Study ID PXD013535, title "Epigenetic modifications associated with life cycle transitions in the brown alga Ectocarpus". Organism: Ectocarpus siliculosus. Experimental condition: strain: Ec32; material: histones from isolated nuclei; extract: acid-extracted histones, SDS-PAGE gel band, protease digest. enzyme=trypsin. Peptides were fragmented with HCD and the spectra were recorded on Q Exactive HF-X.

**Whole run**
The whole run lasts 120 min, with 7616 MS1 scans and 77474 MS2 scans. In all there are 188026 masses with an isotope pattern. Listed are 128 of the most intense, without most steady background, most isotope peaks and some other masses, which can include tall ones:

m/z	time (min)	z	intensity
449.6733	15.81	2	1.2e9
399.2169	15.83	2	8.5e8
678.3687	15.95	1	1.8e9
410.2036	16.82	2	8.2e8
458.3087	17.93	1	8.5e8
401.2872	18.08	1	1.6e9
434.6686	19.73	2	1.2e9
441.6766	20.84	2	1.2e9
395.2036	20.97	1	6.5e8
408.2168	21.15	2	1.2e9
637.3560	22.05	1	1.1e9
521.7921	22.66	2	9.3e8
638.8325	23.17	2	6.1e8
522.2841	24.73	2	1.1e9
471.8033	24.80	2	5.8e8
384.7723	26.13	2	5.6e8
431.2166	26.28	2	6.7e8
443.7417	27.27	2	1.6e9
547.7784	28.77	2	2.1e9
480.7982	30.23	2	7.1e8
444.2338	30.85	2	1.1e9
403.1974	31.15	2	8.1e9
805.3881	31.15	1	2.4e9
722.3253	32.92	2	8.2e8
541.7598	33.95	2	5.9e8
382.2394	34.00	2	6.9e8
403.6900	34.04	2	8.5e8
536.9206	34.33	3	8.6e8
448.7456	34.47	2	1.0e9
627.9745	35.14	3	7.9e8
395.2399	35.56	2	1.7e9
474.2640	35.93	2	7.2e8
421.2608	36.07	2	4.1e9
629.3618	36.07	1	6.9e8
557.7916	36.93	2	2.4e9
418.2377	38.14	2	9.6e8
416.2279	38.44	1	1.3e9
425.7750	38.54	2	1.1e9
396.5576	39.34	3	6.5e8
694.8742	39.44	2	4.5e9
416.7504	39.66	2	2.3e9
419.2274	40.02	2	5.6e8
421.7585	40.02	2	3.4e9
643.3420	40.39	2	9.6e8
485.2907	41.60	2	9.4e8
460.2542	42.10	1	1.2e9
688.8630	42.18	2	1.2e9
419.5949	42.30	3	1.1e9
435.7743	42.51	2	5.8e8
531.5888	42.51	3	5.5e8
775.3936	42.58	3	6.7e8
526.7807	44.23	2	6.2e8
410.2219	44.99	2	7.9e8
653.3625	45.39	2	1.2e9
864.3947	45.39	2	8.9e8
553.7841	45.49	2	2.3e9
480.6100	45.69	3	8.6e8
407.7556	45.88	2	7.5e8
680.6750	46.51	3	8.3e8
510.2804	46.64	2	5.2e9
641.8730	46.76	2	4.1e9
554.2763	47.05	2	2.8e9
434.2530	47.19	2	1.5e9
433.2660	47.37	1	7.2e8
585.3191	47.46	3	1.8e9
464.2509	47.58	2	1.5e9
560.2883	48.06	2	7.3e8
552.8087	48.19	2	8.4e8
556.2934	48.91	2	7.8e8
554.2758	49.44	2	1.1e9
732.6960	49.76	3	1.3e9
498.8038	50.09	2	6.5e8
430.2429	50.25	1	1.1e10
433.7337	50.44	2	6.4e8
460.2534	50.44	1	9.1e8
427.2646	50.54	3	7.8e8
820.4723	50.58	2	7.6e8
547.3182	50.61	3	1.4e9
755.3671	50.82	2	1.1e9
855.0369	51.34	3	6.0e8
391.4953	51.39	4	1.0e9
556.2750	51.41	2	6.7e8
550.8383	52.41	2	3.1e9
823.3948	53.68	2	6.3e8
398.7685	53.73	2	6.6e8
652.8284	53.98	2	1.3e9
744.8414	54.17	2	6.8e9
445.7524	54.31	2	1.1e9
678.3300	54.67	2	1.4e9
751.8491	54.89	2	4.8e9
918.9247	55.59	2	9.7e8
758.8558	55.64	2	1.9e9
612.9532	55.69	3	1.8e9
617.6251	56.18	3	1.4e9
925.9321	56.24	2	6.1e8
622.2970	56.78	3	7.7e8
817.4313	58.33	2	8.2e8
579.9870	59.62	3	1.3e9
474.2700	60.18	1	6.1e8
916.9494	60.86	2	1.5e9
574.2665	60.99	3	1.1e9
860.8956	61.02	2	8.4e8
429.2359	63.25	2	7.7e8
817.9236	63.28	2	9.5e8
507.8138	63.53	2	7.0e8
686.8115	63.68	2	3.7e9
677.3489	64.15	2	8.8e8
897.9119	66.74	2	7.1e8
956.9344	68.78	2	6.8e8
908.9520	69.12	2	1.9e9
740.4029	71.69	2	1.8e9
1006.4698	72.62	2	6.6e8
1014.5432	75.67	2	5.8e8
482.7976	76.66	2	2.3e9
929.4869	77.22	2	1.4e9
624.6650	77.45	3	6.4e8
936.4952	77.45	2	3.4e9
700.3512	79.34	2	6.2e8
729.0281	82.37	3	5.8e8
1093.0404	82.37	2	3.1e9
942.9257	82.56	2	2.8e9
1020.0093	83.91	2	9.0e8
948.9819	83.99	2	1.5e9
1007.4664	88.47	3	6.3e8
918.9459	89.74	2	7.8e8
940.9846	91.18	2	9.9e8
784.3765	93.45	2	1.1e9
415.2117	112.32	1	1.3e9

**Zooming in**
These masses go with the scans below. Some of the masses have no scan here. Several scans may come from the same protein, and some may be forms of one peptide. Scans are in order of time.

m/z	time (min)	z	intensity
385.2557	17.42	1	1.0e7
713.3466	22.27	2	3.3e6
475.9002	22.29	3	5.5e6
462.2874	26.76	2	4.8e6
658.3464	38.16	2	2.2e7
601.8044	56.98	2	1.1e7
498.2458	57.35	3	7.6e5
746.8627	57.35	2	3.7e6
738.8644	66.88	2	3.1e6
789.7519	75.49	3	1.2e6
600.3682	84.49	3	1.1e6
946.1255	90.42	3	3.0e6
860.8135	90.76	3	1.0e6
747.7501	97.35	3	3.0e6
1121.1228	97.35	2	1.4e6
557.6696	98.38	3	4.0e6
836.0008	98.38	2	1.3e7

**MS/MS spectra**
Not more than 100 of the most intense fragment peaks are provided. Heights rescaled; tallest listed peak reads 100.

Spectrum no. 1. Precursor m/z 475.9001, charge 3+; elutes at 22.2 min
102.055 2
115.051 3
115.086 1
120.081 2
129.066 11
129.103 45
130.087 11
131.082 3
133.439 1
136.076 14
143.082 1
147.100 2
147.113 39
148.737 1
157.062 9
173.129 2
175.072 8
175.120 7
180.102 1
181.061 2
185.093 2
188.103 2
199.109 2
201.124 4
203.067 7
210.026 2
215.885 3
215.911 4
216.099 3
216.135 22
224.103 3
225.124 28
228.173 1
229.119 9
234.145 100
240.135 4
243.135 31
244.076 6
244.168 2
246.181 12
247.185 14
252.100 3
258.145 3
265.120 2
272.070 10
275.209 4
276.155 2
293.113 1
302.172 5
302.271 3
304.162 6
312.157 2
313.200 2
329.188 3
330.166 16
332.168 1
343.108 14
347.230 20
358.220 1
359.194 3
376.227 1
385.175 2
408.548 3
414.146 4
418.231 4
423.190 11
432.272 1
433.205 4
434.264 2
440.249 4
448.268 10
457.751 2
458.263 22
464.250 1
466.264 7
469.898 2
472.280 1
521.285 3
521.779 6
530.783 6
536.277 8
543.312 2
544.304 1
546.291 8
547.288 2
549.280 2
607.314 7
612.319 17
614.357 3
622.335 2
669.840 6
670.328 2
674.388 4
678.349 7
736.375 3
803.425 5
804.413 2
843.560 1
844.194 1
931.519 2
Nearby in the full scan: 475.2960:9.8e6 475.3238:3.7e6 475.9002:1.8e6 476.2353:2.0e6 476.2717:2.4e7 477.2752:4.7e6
Peak assignments:
| m/z | ion |
|---|---|
| 612.319 | y_9++ |
| 136.076 | immonium Y |
| 175.072 | a_2+ |
| 546.291 | y_4+ |
| 175.120 | y_1+ |
| 466.264 | y_7++ |
| 203.067 | b_2+ |
| 304.162 | y_2+ |
| 669.840 | y_10++ |
| 530.783 | y_8++ |
| 521.779 | y_8-H2O++ |
| 803.425 | y_6+ |
| 433.205 | y_3+ |
| 674.388 | y_5+ |
| 408.548 | y_9+++ |
| 329.188 | y_5-NH3++ |
| 469.898 | prec-H2O+++ |
| 931.519 | y_7+ |
| 457.751 | y_7-NH3++ |
| 102.055 | immonium E |
Suggested sequence: SDYEKEKLEER (very strong)
From: Uncharacterized protein (Esi_0161_0060, D7FLV5)

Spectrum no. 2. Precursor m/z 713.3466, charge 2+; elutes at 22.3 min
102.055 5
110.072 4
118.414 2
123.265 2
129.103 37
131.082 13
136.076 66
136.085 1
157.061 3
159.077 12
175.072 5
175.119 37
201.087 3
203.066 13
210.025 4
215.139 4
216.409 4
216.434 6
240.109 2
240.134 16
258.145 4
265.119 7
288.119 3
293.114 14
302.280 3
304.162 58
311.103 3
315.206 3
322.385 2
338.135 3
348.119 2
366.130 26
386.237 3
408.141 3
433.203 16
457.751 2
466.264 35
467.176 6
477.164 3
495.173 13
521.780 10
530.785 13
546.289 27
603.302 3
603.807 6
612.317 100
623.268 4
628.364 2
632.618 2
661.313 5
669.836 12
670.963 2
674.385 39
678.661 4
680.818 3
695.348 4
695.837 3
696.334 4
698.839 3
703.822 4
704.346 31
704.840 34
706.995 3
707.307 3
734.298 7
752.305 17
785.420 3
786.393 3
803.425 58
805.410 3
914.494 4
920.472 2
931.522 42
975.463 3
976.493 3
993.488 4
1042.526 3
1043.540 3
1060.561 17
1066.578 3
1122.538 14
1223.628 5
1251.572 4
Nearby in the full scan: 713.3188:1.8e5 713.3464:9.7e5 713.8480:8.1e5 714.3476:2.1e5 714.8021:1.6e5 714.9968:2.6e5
The same neutral mass as scan 1, at another charge and at about the same time. The peaks in common include that scan's y_4+, y_5+, y_6+, y_7+, y_7++, y_8++, y_9++ and y_10++.
Peak assignments:
| m/z | ion |
|---|---|
| 612.317 | y_9++ |
| 136.076 | immonium Y |
| 803.425 | y_6+ |
| 304.162 | y_2+ |
| 931.522 | y_7+ |
| 674.385 | y_5+ |
| 175.119 | y_1+ |
| 466.264 | y_7++ |
| 704.840 | prec-NH3++ |
| 704.346 | prec-H2O++ |
| 546.289 | y_4+ |
| 366.130 | b_3+ |
| 752.305 | b_6+ |
| 1060.561 | y_8+ |
| 240.134 | int. EK-H2O |
| 433.203 | y_3+ |
| 1122.538 | b_9+ |
| 293.114 | int. YE |
| 530.785 | y_8++ |
| 203.066 | b_2+ |
| 495.173 | b_4+ |
| 669.836 | y_10++ |
| 521.780 | y_8-H2O++ |
| 734.298 | b_6-H2O+ |
| 265.119 | int. YE-CO |
| 603.807 | y_9-NH3++ |
| 467.176 | a_4+ |
| 175.072 | a_2+ |
| 661.313 | y_10-NH3++ |
| 102.055 | immonium E |
| 1223.628 | y_9+ |
| 993.488 | b_8+ |
| 258.145 | int. EK |
| 623.268 | b_5+ |
| 1251.572 | b_10+ |
| 914.494 | y_7-NH3+ |
| 785.420 | y_6-H2O+ |
| 1043.540 | y_8-NH3+ |
| 338.135 | a_3+ |
| 386.237 | int. KEK |
| 786.393 | y_6-NH3+ |
| 477.164 | b_4-H2O+ |
| 408.141 | int. DYE |
| 348.119 | b_3-H2O+ |
| 457.751 | y_7-NH3++ |
Suggested sequence: SDYEKEKLEER (very strong)
From: Uncharacterized protein (Esi_0161_0060, D7FLV5)

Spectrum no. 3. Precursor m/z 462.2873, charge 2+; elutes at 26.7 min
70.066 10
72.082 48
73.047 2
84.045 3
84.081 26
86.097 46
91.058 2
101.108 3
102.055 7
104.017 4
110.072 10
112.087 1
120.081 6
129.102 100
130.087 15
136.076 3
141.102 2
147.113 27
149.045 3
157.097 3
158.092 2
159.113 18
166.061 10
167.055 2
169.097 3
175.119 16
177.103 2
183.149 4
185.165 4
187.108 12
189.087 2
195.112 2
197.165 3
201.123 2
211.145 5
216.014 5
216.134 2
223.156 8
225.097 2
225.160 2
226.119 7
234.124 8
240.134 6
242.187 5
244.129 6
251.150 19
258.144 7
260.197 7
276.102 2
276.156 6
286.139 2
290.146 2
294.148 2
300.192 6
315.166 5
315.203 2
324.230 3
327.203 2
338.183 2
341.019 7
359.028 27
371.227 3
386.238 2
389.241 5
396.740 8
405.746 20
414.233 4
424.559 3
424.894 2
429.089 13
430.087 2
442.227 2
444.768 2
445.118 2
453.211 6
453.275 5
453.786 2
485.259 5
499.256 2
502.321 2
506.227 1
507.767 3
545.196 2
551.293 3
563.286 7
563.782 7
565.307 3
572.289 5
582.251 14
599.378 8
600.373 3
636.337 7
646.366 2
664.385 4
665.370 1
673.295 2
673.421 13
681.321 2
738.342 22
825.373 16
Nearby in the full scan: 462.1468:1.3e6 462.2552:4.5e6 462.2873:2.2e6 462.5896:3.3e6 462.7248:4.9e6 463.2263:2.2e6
Peak assignments:
| m/z | ion |
|---|---|
| 129.102 | y_1-H2O+ |
| 72.082 | immonium V |
| 86.097 | immonium L/I |
| 147.113 | y_1+ |
| 84.081 | immonium K-NH3 |
| 405.746 | y_8++ |
| 251.150 | b_2+ |
| 130.087 | y_1-NH3+ |
| 673.421 | y_7+ |
| 110.072 | immonium H |
| 396.740 | y_8-H2O++ |
| 223.156 | a_2+ |
| 260.197 | y_2+ |
| 242.187 | y_2-H2O+ |
| 315.166 | int. SGVA |
| 664.385 | b_7+ |
| 565.307 | b_6+ |
| 101.108 | immonium K |
| 327.203 | int. GVAV |
| 338.183 | b_3+ |
| 646.366 | b_7-H2O+ |
Suggested sequence: LHSGVAVIK (very strong)
From: Uncharacterized protein (Esi_0161_0060, D7FLV5)
Likely interfering peptide: VSGVEYDR (2+), giving y_1+ 175.119, b_2+ 187.108, b_3+ 244.129, y_2+ 290.146, y_3+ 453.211, y_4+ 582.251, y_5+ 681.321, y_6+ 738.342, y_7+ 825.373

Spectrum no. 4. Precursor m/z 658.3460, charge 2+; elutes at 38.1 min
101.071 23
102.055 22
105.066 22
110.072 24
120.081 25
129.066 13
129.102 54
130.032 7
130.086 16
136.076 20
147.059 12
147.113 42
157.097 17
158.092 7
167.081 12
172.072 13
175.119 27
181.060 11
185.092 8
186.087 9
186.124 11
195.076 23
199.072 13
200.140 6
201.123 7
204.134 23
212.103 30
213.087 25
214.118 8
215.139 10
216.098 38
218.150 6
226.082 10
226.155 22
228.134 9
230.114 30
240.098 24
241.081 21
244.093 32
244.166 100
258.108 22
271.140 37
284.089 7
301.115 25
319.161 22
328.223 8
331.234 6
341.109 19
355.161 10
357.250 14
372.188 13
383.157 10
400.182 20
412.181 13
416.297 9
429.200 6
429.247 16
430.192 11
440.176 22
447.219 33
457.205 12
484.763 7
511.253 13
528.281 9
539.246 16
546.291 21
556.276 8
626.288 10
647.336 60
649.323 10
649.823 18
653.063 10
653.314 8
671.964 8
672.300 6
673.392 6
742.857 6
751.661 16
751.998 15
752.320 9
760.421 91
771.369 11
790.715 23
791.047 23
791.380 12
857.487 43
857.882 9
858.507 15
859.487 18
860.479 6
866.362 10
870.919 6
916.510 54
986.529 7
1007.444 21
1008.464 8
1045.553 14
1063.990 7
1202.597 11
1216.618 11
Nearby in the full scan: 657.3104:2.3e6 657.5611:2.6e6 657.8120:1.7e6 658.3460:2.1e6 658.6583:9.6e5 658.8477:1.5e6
Peak assignments:
| m/z | ion |
|---|---|
| 760.421 | y_7+ |
| 647.336 | y_6+ |
| 916.510 | y_9+ |
| 129.102 | a_2+ |
| 147.113 | y_1+ |
| 271.140 | b_3+ |
| 447.219 | y_4+ |
| 301.115 | int. GNE |
| 101.071 | immonium Q |
| 204.134 | y_2+ |
| 102.055 | immonium E |
| 440.176 | b_5-NH3+ |
| 319.161 | y_3+ |
| 546.291 | y_5+ |
| 400.182 | b_4+ |
| 859.487 | y_8+ |
| 157.097 | b_2+ |
| 539.246 | b_6-NH3+ |
| 130.086 | y_1-NH3+ |
| 1045.553 | y_10+ |
| 372.188 | a_4+ |
| 457.205 | b_5+ |
| 186.124 | y_2-H2O+ |
| 430.192 | y_4-NH3+ |
| 1216.618 | y_12+ |
| 383.157 | b_4-NH3+ |
| 528.281 | y_5-H2O+ |
| 556.276 | b_6+ |
Suggested sequence: VGNEGVITVQDGK (very strong)
From: Uncharacterized protein (Esi_0161_0060, D7FLV5)

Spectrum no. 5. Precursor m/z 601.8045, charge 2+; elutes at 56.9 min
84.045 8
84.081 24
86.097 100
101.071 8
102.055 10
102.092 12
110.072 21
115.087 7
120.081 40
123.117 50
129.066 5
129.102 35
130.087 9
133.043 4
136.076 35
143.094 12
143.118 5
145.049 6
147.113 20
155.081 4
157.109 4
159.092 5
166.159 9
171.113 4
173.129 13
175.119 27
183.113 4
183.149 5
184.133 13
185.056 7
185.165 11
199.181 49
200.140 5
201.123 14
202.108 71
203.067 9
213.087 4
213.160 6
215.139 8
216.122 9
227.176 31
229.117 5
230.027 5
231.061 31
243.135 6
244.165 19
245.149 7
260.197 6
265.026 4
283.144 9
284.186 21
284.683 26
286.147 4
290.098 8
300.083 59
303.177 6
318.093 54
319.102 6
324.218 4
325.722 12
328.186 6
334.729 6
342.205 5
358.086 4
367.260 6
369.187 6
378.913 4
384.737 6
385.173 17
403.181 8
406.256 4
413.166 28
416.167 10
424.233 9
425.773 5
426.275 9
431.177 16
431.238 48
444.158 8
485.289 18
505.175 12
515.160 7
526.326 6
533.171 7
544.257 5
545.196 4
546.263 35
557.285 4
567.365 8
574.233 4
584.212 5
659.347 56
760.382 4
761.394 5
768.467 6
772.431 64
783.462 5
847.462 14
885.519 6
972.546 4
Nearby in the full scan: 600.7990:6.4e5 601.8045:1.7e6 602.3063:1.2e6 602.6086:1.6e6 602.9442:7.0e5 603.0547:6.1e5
Peak assignments:
| m/z | ion |
|---|---|
| 86.097 | immonium L/I |
| 772.431 | y_8+ |
| 300.083 | b_3-H2O+ |
| 659.347 | y_7+ |
| 318.093 | b_3+ |
| 431.238 | y_5+ |
| 546.263 | y_6+ |
| 231.061 | b_2+ |
| 413.166 | b_4-H2O+ |
| 175.119 | y_1+ |
| 431.177 | b_4+ |
| 203.067 | a_2+ |
| 290.098 | a_3+ |
| 403.181 | a_4+ |
| 885.519 | y_9+ |
| 303.177 | y_3+ |
| 342.205 | int. ILD |
| 544.257 | b_5+ |
| 972.546 | y_10+ |
| 157.109 | y_1-H2O+ |
| 286.147 | y_3-NH3+ |
Suggested sequence: DDSIILDGAGAR (very strong)
From: Uncharacterized protein (Esi_0161_0060, D7FLV5)

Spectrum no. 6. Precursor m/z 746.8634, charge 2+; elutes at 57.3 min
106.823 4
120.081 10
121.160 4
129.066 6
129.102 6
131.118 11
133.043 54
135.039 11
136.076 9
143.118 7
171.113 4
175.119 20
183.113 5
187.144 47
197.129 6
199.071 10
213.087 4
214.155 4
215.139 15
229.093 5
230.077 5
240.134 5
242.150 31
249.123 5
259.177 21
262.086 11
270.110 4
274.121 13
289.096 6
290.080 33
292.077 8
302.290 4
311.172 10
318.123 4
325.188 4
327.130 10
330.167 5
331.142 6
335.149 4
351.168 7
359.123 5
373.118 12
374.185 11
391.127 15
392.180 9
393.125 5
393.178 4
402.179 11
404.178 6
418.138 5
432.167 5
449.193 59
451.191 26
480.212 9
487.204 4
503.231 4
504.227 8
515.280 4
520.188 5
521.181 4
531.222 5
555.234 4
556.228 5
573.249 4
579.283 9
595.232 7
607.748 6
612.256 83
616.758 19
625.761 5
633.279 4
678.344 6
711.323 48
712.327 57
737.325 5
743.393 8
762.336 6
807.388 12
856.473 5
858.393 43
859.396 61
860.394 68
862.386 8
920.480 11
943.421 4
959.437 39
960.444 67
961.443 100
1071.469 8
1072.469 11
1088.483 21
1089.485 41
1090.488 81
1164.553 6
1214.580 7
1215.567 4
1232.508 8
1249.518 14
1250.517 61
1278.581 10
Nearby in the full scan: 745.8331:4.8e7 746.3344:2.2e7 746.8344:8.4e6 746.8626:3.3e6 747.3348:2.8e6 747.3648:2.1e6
Peak assignments:
| m/z | ion |
|---|---|
| 187.144 | a_2+ |
| 215.139 | b_2+ |
| 807.388 | y_7+ |
| 920.480 | y_8+ |
| 1278.581 | y_11+ |
| 579.283 | y_5+ |
| 480.212 | y_4+ |
| 743.393 | y_7-CH4SO+ |
| 351.168 | y_3+ |
| 1214.580 | y_11-CH4SO+ |
| 129.102 | y_1-H2O+ |
| 197.129 | b_2-H2O+ |
| 678.344 | y_6+ |
| 330.167 | b_3+ |
| 856.473 | y_8-CH4SO+ |
| 556.228 | b_5-NH3+ |
| 555.234 | b_5-H2O+ |
| 515.280 | y_5-CH4SO+ |
| 573.249 | b_5+ |
Suggested sequence: TLDNEIEVVEGM(ox)K (strong)
From: Uncharacterized protein (Esi_0161_0060, D7FLV5)

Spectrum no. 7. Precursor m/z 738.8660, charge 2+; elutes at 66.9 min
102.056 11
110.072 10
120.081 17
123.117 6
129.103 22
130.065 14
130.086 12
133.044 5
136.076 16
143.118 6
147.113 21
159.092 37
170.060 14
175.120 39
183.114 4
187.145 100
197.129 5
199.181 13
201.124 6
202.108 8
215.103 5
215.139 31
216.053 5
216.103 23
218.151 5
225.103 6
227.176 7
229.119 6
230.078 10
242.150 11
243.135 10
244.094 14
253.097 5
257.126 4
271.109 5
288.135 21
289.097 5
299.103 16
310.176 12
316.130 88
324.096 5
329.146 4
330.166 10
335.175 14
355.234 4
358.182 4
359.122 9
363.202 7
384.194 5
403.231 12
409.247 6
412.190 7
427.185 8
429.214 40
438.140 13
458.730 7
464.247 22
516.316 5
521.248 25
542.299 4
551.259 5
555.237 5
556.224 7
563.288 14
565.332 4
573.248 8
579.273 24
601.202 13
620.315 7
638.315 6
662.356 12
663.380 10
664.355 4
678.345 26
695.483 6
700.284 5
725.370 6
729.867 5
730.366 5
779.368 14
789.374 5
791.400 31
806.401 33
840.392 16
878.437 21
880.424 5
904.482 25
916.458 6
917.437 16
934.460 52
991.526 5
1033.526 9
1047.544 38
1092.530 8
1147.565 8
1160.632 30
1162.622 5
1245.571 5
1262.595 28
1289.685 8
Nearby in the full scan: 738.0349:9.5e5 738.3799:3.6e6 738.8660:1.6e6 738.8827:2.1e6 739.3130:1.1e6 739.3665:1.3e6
Against scan 6, the neutral mass is about 15.99 Da lighter. Recurring here: that scan's b_2+, b_3+ and b_5+. Moved by the same mass: that scan's y_3+ to 335.175, y_5+ to 563.288, y_6+ to 662.356, y_7+ to 791.400, y_8+ to 904.482.
Peak assignments:
| m/z | ion |
|---|---|
| 187.145 | a_2+ |
| 215.139 | b_2+ |
| 791.400 | y_7+ |
| 1262.595 | y_11+ |
| 904.482 | y_8+ |
| 129.103 | y_1-H2O+ |
| 147.113 | y_1+ |
| 563.288 | y_5+ |
| 335.175 | y_3+ |
| 130.086 | y_1-NH3+ |
| 662.356 | y_6+ |
| 102.056 | immonium E |
| 330.166 | b_3+ |
| 1033.526 | y_9+ |
| 359.122 | int. DNE |
| 427.185 | b_4-NH3+ |
| 573.248 | b_5+ |
| 1147.565 | y_10+ |
| 556.224 | b_5-NH3+ |
| 730.366 | prec-H2O++ iso1 |
| 1245.571 | y_11-NH3+ |
| 729.867 | prec-H2O++ |
| 197.129 | b_2-H2O+ |
| 555.237 | b_5-H2O+ |
Suggested sequence: TLDNEIEVVEGMK (very strong)
From: Uncharacterized protein (Esi_0161_0060, D7FLV5)
Likely interfering peptide: WELLQQVDTSTR (2+), giving y_1+ 175.120, b_2+ 316.130, y_3+ 363.202, b_3+ 429.214, y_4+ 464.247, b_4+ 542.299, y_5+ 579.273, y_6+ 678.345, y_7+ 806.401, y_8+ 934.460, y_9+ 1047.544, y_10+ 1160.632

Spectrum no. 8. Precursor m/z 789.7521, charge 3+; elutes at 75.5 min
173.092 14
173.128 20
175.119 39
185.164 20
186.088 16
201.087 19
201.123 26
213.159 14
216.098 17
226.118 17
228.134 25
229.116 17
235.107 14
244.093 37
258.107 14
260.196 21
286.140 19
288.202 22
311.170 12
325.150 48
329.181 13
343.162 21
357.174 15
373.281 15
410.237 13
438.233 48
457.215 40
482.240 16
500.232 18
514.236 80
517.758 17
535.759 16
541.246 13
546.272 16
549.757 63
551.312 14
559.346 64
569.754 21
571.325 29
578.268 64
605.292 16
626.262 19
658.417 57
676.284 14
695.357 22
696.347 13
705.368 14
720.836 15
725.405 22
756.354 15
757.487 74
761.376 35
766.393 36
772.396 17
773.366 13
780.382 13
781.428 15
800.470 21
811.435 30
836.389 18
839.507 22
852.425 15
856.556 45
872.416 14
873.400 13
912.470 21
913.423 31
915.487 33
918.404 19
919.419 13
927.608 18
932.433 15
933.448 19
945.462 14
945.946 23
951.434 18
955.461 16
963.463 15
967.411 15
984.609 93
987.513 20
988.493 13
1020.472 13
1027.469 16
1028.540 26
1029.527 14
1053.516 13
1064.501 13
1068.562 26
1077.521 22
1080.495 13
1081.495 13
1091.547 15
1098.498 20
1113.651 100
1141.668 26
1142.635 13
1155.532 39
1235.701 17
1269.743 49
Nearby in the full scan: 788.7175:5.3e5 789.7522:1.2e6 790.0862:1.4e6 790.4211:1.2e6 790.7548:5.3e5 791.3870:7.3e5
Peak assignments:
| m/z | ion |
|---|---|
| 1113.651 | y_11+ |
| 984.609 | y_10+ |
| 514.236 | b_9++ |
| 757.487 | y_7+ |
| 559.346 | y_5+ |
| 578.268 | b_11++ |
| 549.757 | b_10++ |
| 658.417 | y_6+ |
| 1269.743 | y_13+ |
| 856.556 | y_8+ |
| 457.215 | b_8++ |
| 1155.532 | b_11+ |
| 766.393 | b_7+ |
| 913.423 | b_8+ |
| 201.123 | int. VE-CO |
| 228.134 | int. AGV |
| 695.357 | b_6+ |
| 343.162 | int. GVEG |
| 569.754 | b_11-NH3++ |
| 260.196 | y_2+ |
| 1098.498 | b_10+ |
| 286.140 | int. GVE |
| 229.116 | int. VE |
| 1027.469 | b_9+ |
| 186.088 | int. NA |
| 720.836 | b_14++ |
| 357.174 | int. AGVE |
| 756.354 | b_15++ |
| 373.281 | y_3+ |
| 258.107 | int. EGA |
| 541.246 | b_10-NH3++ |
| 1081.495 | b_10-NH3+ |
| 1080.495 | b_10-H2O+ |
Suggested sequence: M(ox)PVHTIAM(ox)NAGVEGAVVVGELLK (very strong)
From: Uncharacterized protein (Esi_0161_0060, D7FLV5)

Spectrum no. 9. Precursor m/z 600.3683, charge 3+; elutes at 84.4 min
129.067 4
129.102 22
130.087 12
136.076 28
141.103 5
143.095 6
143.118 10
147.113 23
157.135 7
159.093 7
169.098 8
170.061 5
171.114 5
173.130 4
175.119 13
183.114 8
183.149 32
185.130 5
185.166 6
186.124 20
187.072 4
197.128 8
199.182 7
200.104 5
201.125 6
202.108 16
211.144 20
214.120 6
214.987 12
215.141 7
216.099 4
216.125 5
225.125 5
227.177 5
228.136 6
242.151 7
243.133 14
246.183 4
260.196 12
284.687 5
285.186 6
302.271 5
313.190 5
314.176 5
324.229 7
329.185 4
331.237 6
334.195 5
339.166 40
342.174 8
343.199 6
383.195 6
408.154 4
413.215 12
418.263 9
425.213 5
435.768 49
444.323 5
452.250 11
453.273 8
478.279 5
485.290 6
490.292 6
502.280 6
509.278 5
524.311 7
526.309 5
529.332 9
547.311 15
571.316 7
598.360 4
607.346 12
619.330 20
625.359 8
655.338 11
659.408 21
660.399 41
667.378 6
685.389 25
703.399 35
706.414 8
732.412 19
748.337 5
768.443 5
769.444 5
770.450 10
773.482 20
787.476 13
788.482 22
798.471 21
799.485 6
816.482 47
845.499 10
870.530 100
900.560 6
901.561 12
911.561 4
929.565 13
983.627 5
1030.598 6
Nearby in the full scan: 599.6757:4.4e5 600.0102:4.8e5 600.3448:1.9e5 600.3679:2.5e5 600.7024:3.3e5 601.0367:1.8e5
Peak assignments:
| m/z | ion |
|---|---|
| 870.530 | y_8+ |
| 435.768 | y_8++ |
| 816.482 | b_8+ |
| 660.399 | y_6+ |
| 703.399 | b_7+ |
| 685.389 | b_7-H2O+ |
| 147.113 | y_1+ |
| 129.102 | y_1-H2O+ |
| 798.471 | b_8-H2O+ |
| 773.482 | y_7+ |
| 211.144 | b_2-NH3+ |
| 547.311 | y_5+ |
| 929.565 | b_9+ |
| 130.087 | y_1-NH3+ |
| 529.332 | b_5+ |
| 418.263 | y_4+ |
| 453.273 | int. PLLE |
| 625.359 | int. PLLEAT |
| 524.311 | int. PLLEA |
| 324.229 | int. IIP |
| 201.125 | y_4-NH3++ |
| 343.199 | b_7-H2O++ |
| 983.627 | y_9+ |
| 768.443 | b_15-H2O++ |
| 598.360 | b_6-H2O+ |
| 911.561 | b_9-H2O+ |
| 246.183 | y_2+ |
Suggested sequence: KVSTISSIIPLLEATVK (very strong)
From: Uncharacterized protein (Esi_0161_0060, D7FLV5)
Likely interfering peptide: NVQALEIELQSQLALK (3+), giving b_2+ 214.120, y_2+ 260.196, y_3+ 331.237, b_4+ 413.215, b_6+ 655.338, y_6+ 659.408

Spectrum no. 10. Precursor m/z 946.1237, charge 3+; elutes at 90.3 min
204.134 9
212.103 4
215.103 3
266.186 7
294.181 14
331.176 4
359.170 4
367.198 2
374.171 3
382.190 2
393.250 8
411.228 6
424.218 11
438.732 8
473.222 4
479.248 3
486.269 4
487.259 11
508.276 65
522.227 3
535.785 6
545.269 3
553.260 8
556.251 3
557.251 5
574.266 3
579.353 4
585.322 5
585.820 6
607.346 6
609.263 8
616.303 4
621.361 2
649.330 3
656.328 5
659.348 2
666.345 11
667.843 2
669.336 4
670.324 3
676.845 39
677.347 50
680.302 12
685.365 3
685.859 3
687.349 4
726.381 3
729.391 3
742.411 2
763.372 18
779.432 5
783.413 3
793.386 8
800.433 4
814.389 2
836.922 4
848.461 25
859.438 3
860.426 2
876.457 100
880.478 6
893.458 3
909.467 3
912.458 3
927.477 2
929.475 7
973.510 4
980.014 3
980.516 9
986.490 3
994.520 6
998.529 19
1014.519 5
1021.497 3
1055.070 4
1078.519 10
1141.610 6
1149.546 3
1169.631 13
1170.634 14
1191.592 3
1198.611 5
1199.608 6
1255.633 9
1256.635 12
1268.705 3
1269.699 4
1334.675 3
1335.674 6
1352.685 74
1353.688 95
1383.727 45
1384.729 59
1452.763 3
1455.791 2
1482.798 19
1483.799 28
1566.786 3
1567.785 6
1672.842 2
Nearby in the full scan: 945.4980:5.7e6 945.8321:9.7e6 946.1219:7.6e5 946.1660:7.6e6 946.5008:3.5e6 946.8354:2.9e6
Peak assignments:
| m/z | ion |
|---|---|
| 680.302 | y_6+ |
| 1078.519 | y_10+ |
| 793.386 | y_7+ |
| 609.263 | y_5+ |
| 1199.608 | b_12+ |
| 1014.519 | b_10+ |
| 557.251 | b_5+ |
| 656.328 | b_6+ |
| 616.303 | y_6-CH4SO+ |
| 909.467 | b_9-H2O+ |
| 545.269 | y_5-CH4SO+ |
| 729.391 | y_7-CH4SO+ |
| 1021.497 | y_9+ |
| 1191.592 | y_11+ |
| 522.227 | y_4+ |
| 927.477 | b_9+ |
| 814.389 | b_8+ |
Suggested sequence: EEVAQVGTISANSETEIGDLIASAM(ox)ER (strong)
From: Uncharacterized protein (Esi_0161_0060, D7FLV5)
Likely interfering peptide: RLSEYNLPPVVDVPGGFNTLLEGYGK (3+), giving y_2+ 204.134, y_3+ 367.198, y_4+ 424.218, b_4+ 486.269, y_5+ 553.260, b_5+ 649.330, y_6+ 666.345, b_6+ 763.372, y_7+ 779.432, b_7+ 876.457, y_8+ 880.478, b_8+ 973.510, y_9+ 994.520, b_10+ 1169.631, y_11+ 1198.611, y_12+ 1255.633, b_11+ 1268.705, y_13+ 1352.685, b_12+ 1383.727, b_13+ 1482.798, y_15+ 1566.786

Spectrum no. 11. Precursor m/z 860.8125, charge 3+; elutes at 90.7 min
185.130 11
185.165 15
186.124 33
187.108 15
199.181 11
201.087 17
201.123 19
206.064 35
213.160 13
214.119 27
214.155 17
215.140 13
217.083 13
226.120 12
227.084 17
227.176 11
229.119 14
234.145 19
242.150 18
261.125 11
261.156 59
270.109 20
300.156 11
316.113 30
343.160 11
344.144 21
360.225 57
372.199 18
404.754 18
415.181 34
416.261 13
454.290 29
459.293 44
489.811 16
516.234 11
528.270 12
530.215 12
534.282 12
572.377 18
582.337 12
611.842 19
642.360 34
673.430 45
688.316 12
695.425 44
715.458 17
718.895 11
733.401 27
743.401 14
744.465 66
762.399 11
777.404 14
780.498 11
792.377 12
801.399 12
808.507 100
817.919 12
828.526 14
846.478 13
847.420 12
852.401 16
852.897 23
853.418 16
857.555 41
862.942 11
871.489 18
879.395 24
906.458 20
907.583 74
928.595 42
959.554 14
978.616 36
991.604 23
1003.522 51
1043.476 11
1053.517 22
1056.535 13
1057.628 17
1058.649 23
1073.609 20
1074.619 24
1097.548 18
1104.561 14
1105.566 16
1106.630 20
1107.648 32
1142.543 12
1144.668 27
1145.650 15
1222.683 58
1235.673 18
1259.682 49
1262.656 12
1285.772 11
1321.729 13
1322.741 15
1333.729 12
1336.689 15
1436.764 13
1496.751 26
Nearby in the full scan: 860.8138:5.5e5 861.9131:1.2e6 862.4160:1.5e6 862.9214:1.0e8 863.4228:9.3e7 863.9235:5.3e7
Peak assignments:
| m/z | ion |
|---|---|
| 808.507 | b_7+ |
| 907.583 | b_8+ |
| 744.465 | y_7+ |
| 261.156 | y_2+ |
| 1222.683 | b_11+ |
| 360.225 | y_3+ |
| 1259.682 | y_12+ |
| 673.430 | y_6+ |
| 695.425 | b_6+ |
| 459.293 | y_4+ |
| 928.595 | y_9+ |
| 857.555 | y_8+ |
| 978.616 | b_9+ |
| 415.181 | int. VAED |
| 186.124 | int. VN-CO |
| 1107.648 | b_10+ |
| 316.113 | int. AED |
| 454.290 | b_8++ |
| 1144.668 | y_11+ |
| 214.119 | int. VN |
| 611.842 | b_11++ |
| 372.199 | b_3+ |
| 404.754 | b_7++ |
| 572.377 | y_5+ |
| 1057.628 | y_10+ |
| 201.087 | int. AE |
| 489.811 | b_9++ |
| 185.165 | int. IV-CO |
| 1322.741 | b_12+ iso1 |
| 215.140 | int. TL |
| 1321.729 | b_12+ |
| 1436.764 | b_13+ |
| 213.160 | int. IV |
| 217.083 | int. SE |
| 817.919 | b_15-H2O++ |
| 582.337 | b_5+ |
| 226.120 | b_4-H2O++ |
| 762.399 | b_14++ |
| 227.176 | int. LL |
| 199.181 | int. LL-CO |
| 718.895 | b_13++ |
| 300.156 | int. VAE |
| 185.130 | int. AL |
Suggested sequence: SQRPLLIVAEDVDSEALATLVVNK (very strong)
From: Uncharacterized protein (Esi_0161_0060, D7FLV5)
Likely interfering peptide: VEDLATELGLDATM(ox)TPYTPEALGR (3+), giving b_2+ 229.119, b_3+ 344.144, y_4+ 416.261, b_5+ 528.270, y_6+ 642.360, y_7+ 743.401, y_9+ 1003.522

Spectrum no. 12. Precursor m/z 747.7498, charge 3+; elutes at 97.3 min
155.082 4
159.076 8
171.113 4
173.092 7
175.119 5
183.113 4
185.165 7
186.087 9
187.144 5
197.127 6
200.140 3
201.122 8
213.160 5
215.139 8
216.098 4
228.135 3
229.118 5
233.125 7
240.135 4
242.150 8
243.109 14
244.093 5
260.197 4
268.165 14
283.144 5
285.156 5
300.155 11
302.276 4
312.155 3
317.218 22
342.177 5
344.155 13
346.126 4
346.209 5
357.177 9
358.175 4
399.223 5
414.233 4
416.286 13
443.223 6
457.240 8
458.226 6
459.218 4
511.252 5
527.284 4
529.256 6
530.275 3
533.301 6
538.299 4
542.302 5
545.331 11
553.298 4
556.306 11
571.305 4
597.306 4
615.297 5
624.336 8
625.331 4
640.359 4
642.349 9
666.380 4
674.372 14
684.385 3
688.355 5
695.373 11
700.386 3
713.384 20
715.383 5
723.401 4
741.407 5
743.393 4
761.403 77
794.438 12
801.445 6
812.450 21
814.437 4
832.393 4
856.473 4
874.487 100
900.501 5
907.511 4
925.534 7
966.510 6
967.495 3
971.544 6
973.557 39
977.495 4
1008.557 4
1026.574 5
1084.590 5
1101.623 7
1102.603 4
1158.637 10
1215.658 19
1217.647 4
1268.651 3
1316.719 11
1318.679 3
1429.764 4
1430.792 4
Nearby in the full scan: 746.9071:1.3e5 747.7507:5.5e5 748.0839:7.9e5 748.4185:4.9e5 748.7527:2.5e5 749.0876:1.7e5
Peak assignments:
| m/z | ion |
|---|---|
| 874.487 | y_8+ |
| 761.403 | y_7+ |
| 973.557 | y_9+ |
| 317.218 | y_3+ |
| 812.450 | b_8+ |
| 713.384 | b_7+ |
| 1215.658 | y_12+ |
| 674.372 | y_6+ |
| 268.165 | b_3-H2O+ |
| 243.109 | int. GGQ |
| 416.286 | y_4+ |
| 344.155 | int. TGGQ |
| 794.438 | b_8-H2O+ |
| 1316.719 | y_13+ |
| 300.155 | int. DLA |
| 695.373 | b_7-H2O+ |
| 545.331 | y_5+ |
| 1158.637 | y_11+ |
| 357.177 | int. LQD |
| 642.349 | b_6+ |
| 186.087 | int. GQ |
| 242.150 | int. LQ |
| 215.139 | int. TL |
| 624.336 | b_6-H2O+ |
| 159.076 | int. TG |
| 201.122 | int. IS |
| 185.165 | int. VL-CO |
| 173.092 | b_2+ |
| 925.534 | b_9+ |
| 1101.623 | y_10+ |
| 529.256 | b_5+ |
| 197.127 | int. TL-H2O |
| 458.226 | int. TLQD |
| 342.177 | int. GGQV |
| 542.302 | y_10-H2O++ |
| 285.156 | int. GQV |
| 187.144 | int. TL-CO |
| 213.160 | int. VL |
| 1084.590 | y_10-NH3+ |
| 244.093 | int. QD |
| 511.252 | b_5-H2O+ |
| 399.223 | int. DLAV |
| 1026.574 | b_10+ |
| 229.118 | int. DL |
| 260.197 | y_2+ |
| 171.113 | int. AV |
| 414.233 | b_4+ |
| 346.126 | int. SEE |
| 216.098 | int. TGG |
| 571.305 | y_11-NH3++ |
| 183.113 | int. IS-H2O |
| 743.393 | y_7-H2O+ |
| 856.473 | y_8-H2O+ |
| 155.082 | b_2-H2O+ |
| 200.140 | int. QV-CO |
| 228.135 | int. QV |
Suggested sequence: ATLQDLAVLTGGQVISEEVGLK (very strong)
From: Uncharacterized protein (Esi_0161_0060, D7FLV5)

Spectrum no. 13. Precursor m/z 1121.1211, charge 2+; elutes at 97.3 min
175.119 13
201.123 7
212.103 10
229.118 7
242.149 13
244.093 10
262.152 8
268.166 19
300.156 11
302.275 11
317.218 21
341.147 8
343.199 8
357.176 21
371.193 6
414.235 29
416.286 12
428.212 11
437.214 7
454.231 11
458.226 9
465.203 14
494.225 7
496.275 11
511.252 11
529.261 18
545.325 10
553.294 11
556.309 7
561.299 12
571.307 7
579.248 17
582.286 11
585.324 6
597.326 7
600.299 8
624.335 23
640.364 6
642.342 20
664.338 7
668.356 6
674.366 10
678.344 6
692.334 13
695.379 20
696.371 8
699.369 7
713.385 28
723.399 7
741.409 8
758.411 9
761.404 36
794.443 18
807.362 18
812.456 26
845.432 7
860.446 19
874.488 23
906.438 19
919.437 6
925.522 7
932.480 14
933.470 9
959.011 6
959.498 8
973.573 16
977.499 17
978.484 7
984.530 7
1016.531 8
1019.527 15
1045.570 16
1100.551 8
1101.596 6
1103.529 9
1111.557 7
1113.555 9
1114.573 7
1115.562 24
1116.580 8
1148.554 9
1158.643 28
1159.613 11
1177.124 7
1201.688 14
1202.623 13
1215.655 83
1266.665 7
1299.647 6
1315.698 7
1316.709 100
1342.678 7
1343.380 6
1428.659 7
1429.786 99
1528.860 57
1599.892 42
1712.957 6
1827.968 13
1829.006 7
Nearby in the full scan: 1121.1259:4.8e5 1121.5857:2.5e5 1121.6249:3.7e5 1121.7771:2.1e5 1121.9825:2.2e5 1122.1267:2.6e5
The same neutral mass as scan 12, in a different charge state and at about the same time. Recurring here: that scan's y_5+, y_6+, y_7+, y_8+, y_9+, y_11+, y_12+ and y_13+.
Peak assignments:
| m/z | ion |
|---|---|
| 1316.709 | y_13+ |
| 1429.786 | y_14+ |
| 1215.655 | y_12+ |
| 1528.860 | y_15+ |
| 1599.892 | y_16+ |
| 761.404 | y_7+ |
| 414.235 | b_4+ |
| 1158.643 | y_11+ |
| 713.385 | b_7+ |
| 812.456 | b_8+ |
| 624.335 | b_6-H2O+ |
| 874.488 | y_8+ |
| 317.218 | y_3+ |
| 357.176 | int. LQD |
| 642.342 | b_6+ |
| 695.379 | b_7-H2O+ |
| 268.166 | b_3-H2O+ |
| 794.443 | b_8-H2O+ |
| 529.261 | b_5+ |
| 973.573 | y_9+ |
| 242.149 | int. LQ |
| 416.286 | y_4+ |
| 428.212 | int. QDLA |
| 511.252 | b_5-H2O+ |
| 300.156 | int. DLA |
| 545.325 | y_5+ |
| 244.093 | int. QD |
| 674.366 | y_6+ |
| 458.226 | int. TLQD |
| 343.199 | int. TLQ |
| 571.307 | y_11-NH3++ |
| 925.522 | b_9+ |
| 201.123 | int. IS |
| 229.118 | int. DL |
| 1101.596 | y_10+ |
| 1712.957 | y_17+ |
Suggested sequence: ATLQDLAVLTGGQVISEEVGLK (very strong)
From: Uncharacterized protein (Esi_0161_0060, D7FLV5)

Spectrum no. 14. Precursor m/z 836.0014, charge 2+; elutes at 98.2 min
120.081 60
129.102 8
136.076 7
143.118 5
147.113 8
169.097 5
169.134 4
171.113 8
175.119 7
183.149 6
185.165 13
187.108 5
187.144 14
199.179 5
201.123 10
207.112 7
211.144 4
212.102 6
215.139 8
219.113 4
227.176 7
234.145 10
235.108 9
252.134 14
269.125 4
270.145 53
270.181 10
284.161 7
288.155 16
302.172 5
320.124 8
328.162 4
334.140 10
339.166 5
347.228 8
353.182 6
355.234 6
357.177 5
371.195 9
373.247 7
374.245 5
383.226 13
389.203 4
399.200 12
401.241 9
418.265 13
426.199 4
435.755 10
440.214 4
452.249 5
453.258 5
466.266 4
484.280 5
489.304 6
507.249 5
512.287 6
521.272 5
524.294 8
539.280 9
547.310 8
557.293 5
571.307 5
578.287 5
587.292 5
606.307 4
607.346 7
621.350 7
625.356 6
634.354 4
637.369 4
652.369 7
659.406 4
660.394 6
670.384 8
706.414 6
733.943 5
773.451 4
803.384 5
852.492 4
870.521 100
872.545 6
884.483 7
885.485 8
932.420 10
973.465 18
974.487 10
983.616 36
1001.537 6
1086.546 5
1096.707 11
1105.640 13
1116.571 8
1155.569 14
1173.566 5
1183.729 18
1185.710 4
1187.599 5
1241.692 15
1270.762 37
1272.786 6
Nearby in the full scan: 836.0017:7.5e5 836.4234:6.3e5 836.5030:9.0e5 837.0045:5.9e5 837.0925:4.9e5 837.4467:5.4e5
Against scan 9, this peptide measures about 128.09 Da lighter. The peaks in common include that scan's y_1+, y_4+, y_5+, y_6+, y_8+ and y_9+. Moved by the same mass: scan 9's b_5+ to 401.241 (b_4+ here).
Peak assignments:
| m/z | ion |
|---|---|
| 870.521 | y_8+ |
| 270.145 | b_3-H2O+ |
| 1270.762 | y_12+ |
| 983.616 | y_9+ |
| 1183.729 | y_11+ |
| 288.155 | b_3+ |
| 383.226 | b_4-H2O+ |
| 418.265 | y_4+ |
| 1096.707 | y_10+ |
| 401.241 | b_4+ |
| 129.102 | y_1-H2O+ |
| 670.384 | b_7-H2O+ |
| 547.310 | y_5+ |
| 147.113 | y_1+ |
| 347.228 | y_3+ |
| 284.161 | int. STI-H2O |
| 373.247 | a_4+ |
| 625.356 | int. PLLEAT |
| 660.394 | y_6+ |
| 557.293 | b_6-H2O+ |
| 733.943 | y_14-H2O++ |
| 187.108 | b_2+ |
| 169.097 | b_2-H2O+ |
| 302.172 | int. STI |
| 389.203 | int. STIS |
Suggested sequence: VSTISSIIPLLEATVK (very strong)
From: Uncharacterized protein (Esi_0161_0060, D7FLV5)

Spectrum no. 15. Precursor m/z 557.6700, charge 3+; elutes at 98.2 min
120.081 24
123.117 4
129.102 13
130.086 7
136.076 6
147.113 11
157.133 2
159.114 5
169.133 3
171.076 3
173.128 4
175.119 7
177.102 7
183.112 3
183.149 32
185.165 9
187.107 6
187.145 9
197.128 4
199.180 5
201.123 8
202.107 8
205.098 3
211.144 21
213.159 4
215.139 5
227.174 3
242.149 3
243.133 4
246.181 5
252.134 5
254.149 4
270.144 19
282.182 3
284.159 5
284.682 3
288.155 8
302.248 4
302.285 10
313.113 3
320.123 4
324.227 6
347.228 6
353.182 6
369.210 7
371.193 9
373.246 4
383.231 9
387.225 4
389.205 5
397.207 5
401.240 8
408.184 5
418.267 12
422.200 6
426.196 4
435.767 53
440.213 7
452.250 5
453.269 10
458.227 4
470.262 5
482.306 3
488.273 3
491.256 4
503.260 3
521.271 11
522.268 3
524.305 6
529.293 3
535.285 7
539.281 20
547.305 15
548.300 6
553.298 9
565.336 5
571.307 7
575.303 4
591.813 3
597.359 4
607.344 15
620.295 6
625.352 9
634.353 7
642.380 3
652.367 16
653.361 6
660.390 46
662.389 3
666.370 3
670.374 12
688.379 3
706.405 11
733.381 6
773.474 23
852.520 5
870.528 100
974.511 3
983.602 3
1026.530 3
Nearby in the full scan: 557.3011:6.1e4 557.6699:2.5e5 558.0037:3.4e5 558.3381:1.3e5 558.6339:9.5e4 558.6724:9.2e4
The same neutral mass as scan 14, in a different charge state and at about the same time. Shared peaks include scan 14's b_4+, y_1+, y_3+, y_4+, y_5+, y_6+, y_8+ and y_9+.
Peak assignments:
| m/z | ion |
|---|---|
| 870.528 | y_8+ |
| 435.767 | y_8++ |
| 660.390 | y_6+ |
| 183.149 | int. IP-CO |
| 773.474 | y_7+ |
| 211.144 | int. IP |
| 270.144 | b_3-H2O+ |
| 547.305 | y_5+ |
| 129.102 | y_1-H2O+ |
| 670.374 | b_7-H2O+ |
| 418.267 | y_4+ |
| 147.113 | y_1+ |
| 453.269 | int. PLLE |
| 187.145 | int. TI-CO |
| 383.231 | b_4-H2O+ |
| 625.352 | int. PLLEAT |
| 401.240 | b_4+ |
| 201.123 | y_4-NH3++ |
| 288.155 | b_3+ |
| 130.086 | y_1-NH3+ |
| 324.227 | int. IIP |
| 524.305 | int. PLLEA |
| 347.228 | y_3+ |
| 187.107 | b_2+ |
| 199.180 | int. II-CO |
| 389.205 | int. STIS |
| 246.181 | y_2+ |
| 470.262 | b_5-H2O+ |
| 159.114 | a_2+ |
| 215.139 | int. TI |
| 852.520 | y_8-H2O+ |
| 243.133 | int. LE |
| 575.303 | b_6+ |
| 373.246 | a_4+ |
| 197.128 | int. TI-H2O |
| 983.602 | y_9+ |
| 529.293 | y_5-H2O+ |
| 227.174 | int. II |
| 488.273 | b_5+ |
| 642.380 | y_6-H2O+ |
| 688.379 | b_7+ |
Suggested sequence: VSTISSIIPLLEATVK (very strong)
From: Uncharacterized protein (Esi_0161_0060, D7FLV5)

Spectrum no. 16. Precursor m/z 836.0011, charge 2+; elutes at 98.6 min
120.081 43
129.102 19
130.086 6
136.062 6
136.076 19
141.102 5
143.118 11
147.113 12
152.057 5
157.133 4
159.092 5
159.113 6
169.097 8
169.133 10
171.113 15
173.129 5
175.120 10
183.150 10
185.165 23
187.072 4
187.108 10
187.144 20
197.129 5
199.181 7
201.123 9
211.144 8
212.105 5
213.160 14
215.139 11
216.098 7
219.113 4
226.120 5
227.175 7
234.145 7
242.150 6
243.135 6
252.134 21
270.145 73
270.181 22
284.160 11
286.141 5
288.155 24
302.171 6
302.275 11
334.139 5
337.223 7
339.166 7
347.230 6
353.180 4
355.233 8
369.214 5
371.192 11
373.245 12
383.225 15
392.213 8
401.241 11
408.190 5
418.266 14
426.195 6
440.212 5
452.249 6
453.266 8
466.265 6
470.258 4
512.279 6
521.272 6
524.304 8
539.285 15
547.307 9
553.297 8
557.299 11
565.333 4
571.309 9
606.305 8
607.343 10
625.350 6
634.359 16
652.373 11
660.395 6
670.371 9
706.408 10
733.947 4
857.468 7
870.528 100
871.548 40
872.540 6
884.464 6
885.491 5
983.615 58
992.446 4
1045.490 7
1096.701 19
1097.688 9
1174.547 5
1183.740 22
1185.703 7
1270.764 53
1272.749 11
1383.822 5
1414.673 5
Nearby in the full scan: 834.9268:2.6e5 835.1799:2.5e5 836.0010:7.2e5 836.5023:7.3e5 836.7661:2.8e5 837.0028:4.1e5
Same neutral mass as scan 15, in a different charge state and at about the same time. Shared peaks include that scan's b_4+, y_1+, y_3+, y_4+, y_5+, y_6+, y_8+ and y_9+.
Peak assignments:
| m/z | ion |
|---|---|
| 870.528 | y_8+ |
| 270.145 | b_3-H2O+ |
| 983.615 | y_9+ |
| 1270.764 | y_12+ |
| 288.155 | b_3+ |
| 1183.740 | y_11+ |
| 187.144 | int. TI-CO |
| 1096.701 | y_10+ |
| 129.102 | y_1-H2O+ |
| 383.225 | b_4-H2O+ |
| 418.266 | y_4+ |
| 147.113 | y_1+ |
| 373.245 | a_4+ |
| 215.139 | int. TI |
| 284.160 | int. STI-H2O |
| 401.241 | b_4+ |
| 557.299 | b_6-H2O+ |
| 187.108 | b_2+ |
| 183.150 | int. IP-CO |
| 670.371 | b_7-H2O+ |
| 547.307 | y_5+ |
| 201.123 | int. IS |
| 211.144 | int. IP |
| 169.097 | b_2-H2O+ |
| 227.175 | int. II |
| 199.181 | int. II-CO |
| 302.171 | int. STI |
| 243.135 | int. LE |
| 130.086 | y_1-NH3+ |
| 660.395 | y_6+ |
| 347.230 | y_3+ |
| 159.113 | a_2+ |
| 197.129 | int. TI-H2O |
| 173.129 | int. IS-CO |
| 470.258 | b_5-H2O+ |
| 733.947 | y_14-H2O++ |
Suggested sequence: VSTISSIIPLLEATVK (very strong)
From: Uncharacterized protein (Esi_0161_0060, D7FLV5)

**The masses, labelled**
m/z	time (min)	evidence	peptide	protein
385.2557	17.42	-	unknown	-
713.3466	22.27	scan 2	SDYEKEKLEER	Uncharacterized protein (D7FLV5)
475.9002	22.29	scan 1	SDYEKEKLEER	Uncharacterized protein (D7FLV5)
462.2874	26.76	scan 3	LHSGVAVIK	Uncharacterized protein (D7FLV5)
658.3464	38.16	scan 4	VGNEGVITVQDGK	Uncharacterized protein (D7FLV5)
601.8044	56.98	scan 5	DDSIILDGAGAR	Uncharacterized protein (D7FLV5)
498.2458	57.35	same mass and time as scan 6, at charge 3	TLDNEIEVVEGM(ox)K	Uncharacterized protein (D7FLV5)
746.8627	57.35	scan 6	TLDNEIEVVEGM(ox)K	Uncharacterized protein (D7FLV5)
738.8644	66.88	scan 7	TLDNEIEVVEGMK	Uncharacterized protein (D7FLV5)
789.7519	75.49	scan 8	M(ox)PVHTIAM(ox)NAGVEGAVVVGELLK	Uncharacterized protein (D7FLV5)
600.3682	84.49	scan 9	KVSTISSIIPLLEATVK	Uncharacterized protein (D7FLV5)
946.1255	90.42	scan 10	EEVAQVGTISANSETEIGDLIASAM(ox)ER	Uncharacterized protein (D7FLV5)
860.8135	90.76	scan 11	SQRPLLIVAEDVDSEALATLVVNK	Uncharacterized protein (D7FLV5)
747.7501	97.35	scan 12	ATLQDLAVLTGGQVISEEVGLK	Uncharacterized protein (D7FLV5)
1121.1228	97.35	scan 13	ATLQDLAVLTGGQVISEEVGLK	Uncharacterized protein (D7FLV5)
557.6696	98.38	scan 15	VSTISSIIPLLEATVK	Uncharacterized protein (D7FLV5)
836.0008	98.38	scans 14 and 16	VSTISSIIPLLEATVK	Uncharacterized protein (D7FLV5)

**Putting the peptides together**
- Scans 1, 2, 3, 4, 5, 6, 7, 8, 9, 10, 11, 12, 13, 14, 15 and 16: 11 peptides of Uncharacterized protein (Esi_0161_0060, D7FLV5). These scans cover residues 164-216, 248-288, 309-330, 350-361, 380-390, 394-402 and 473-495 of its 578 residues.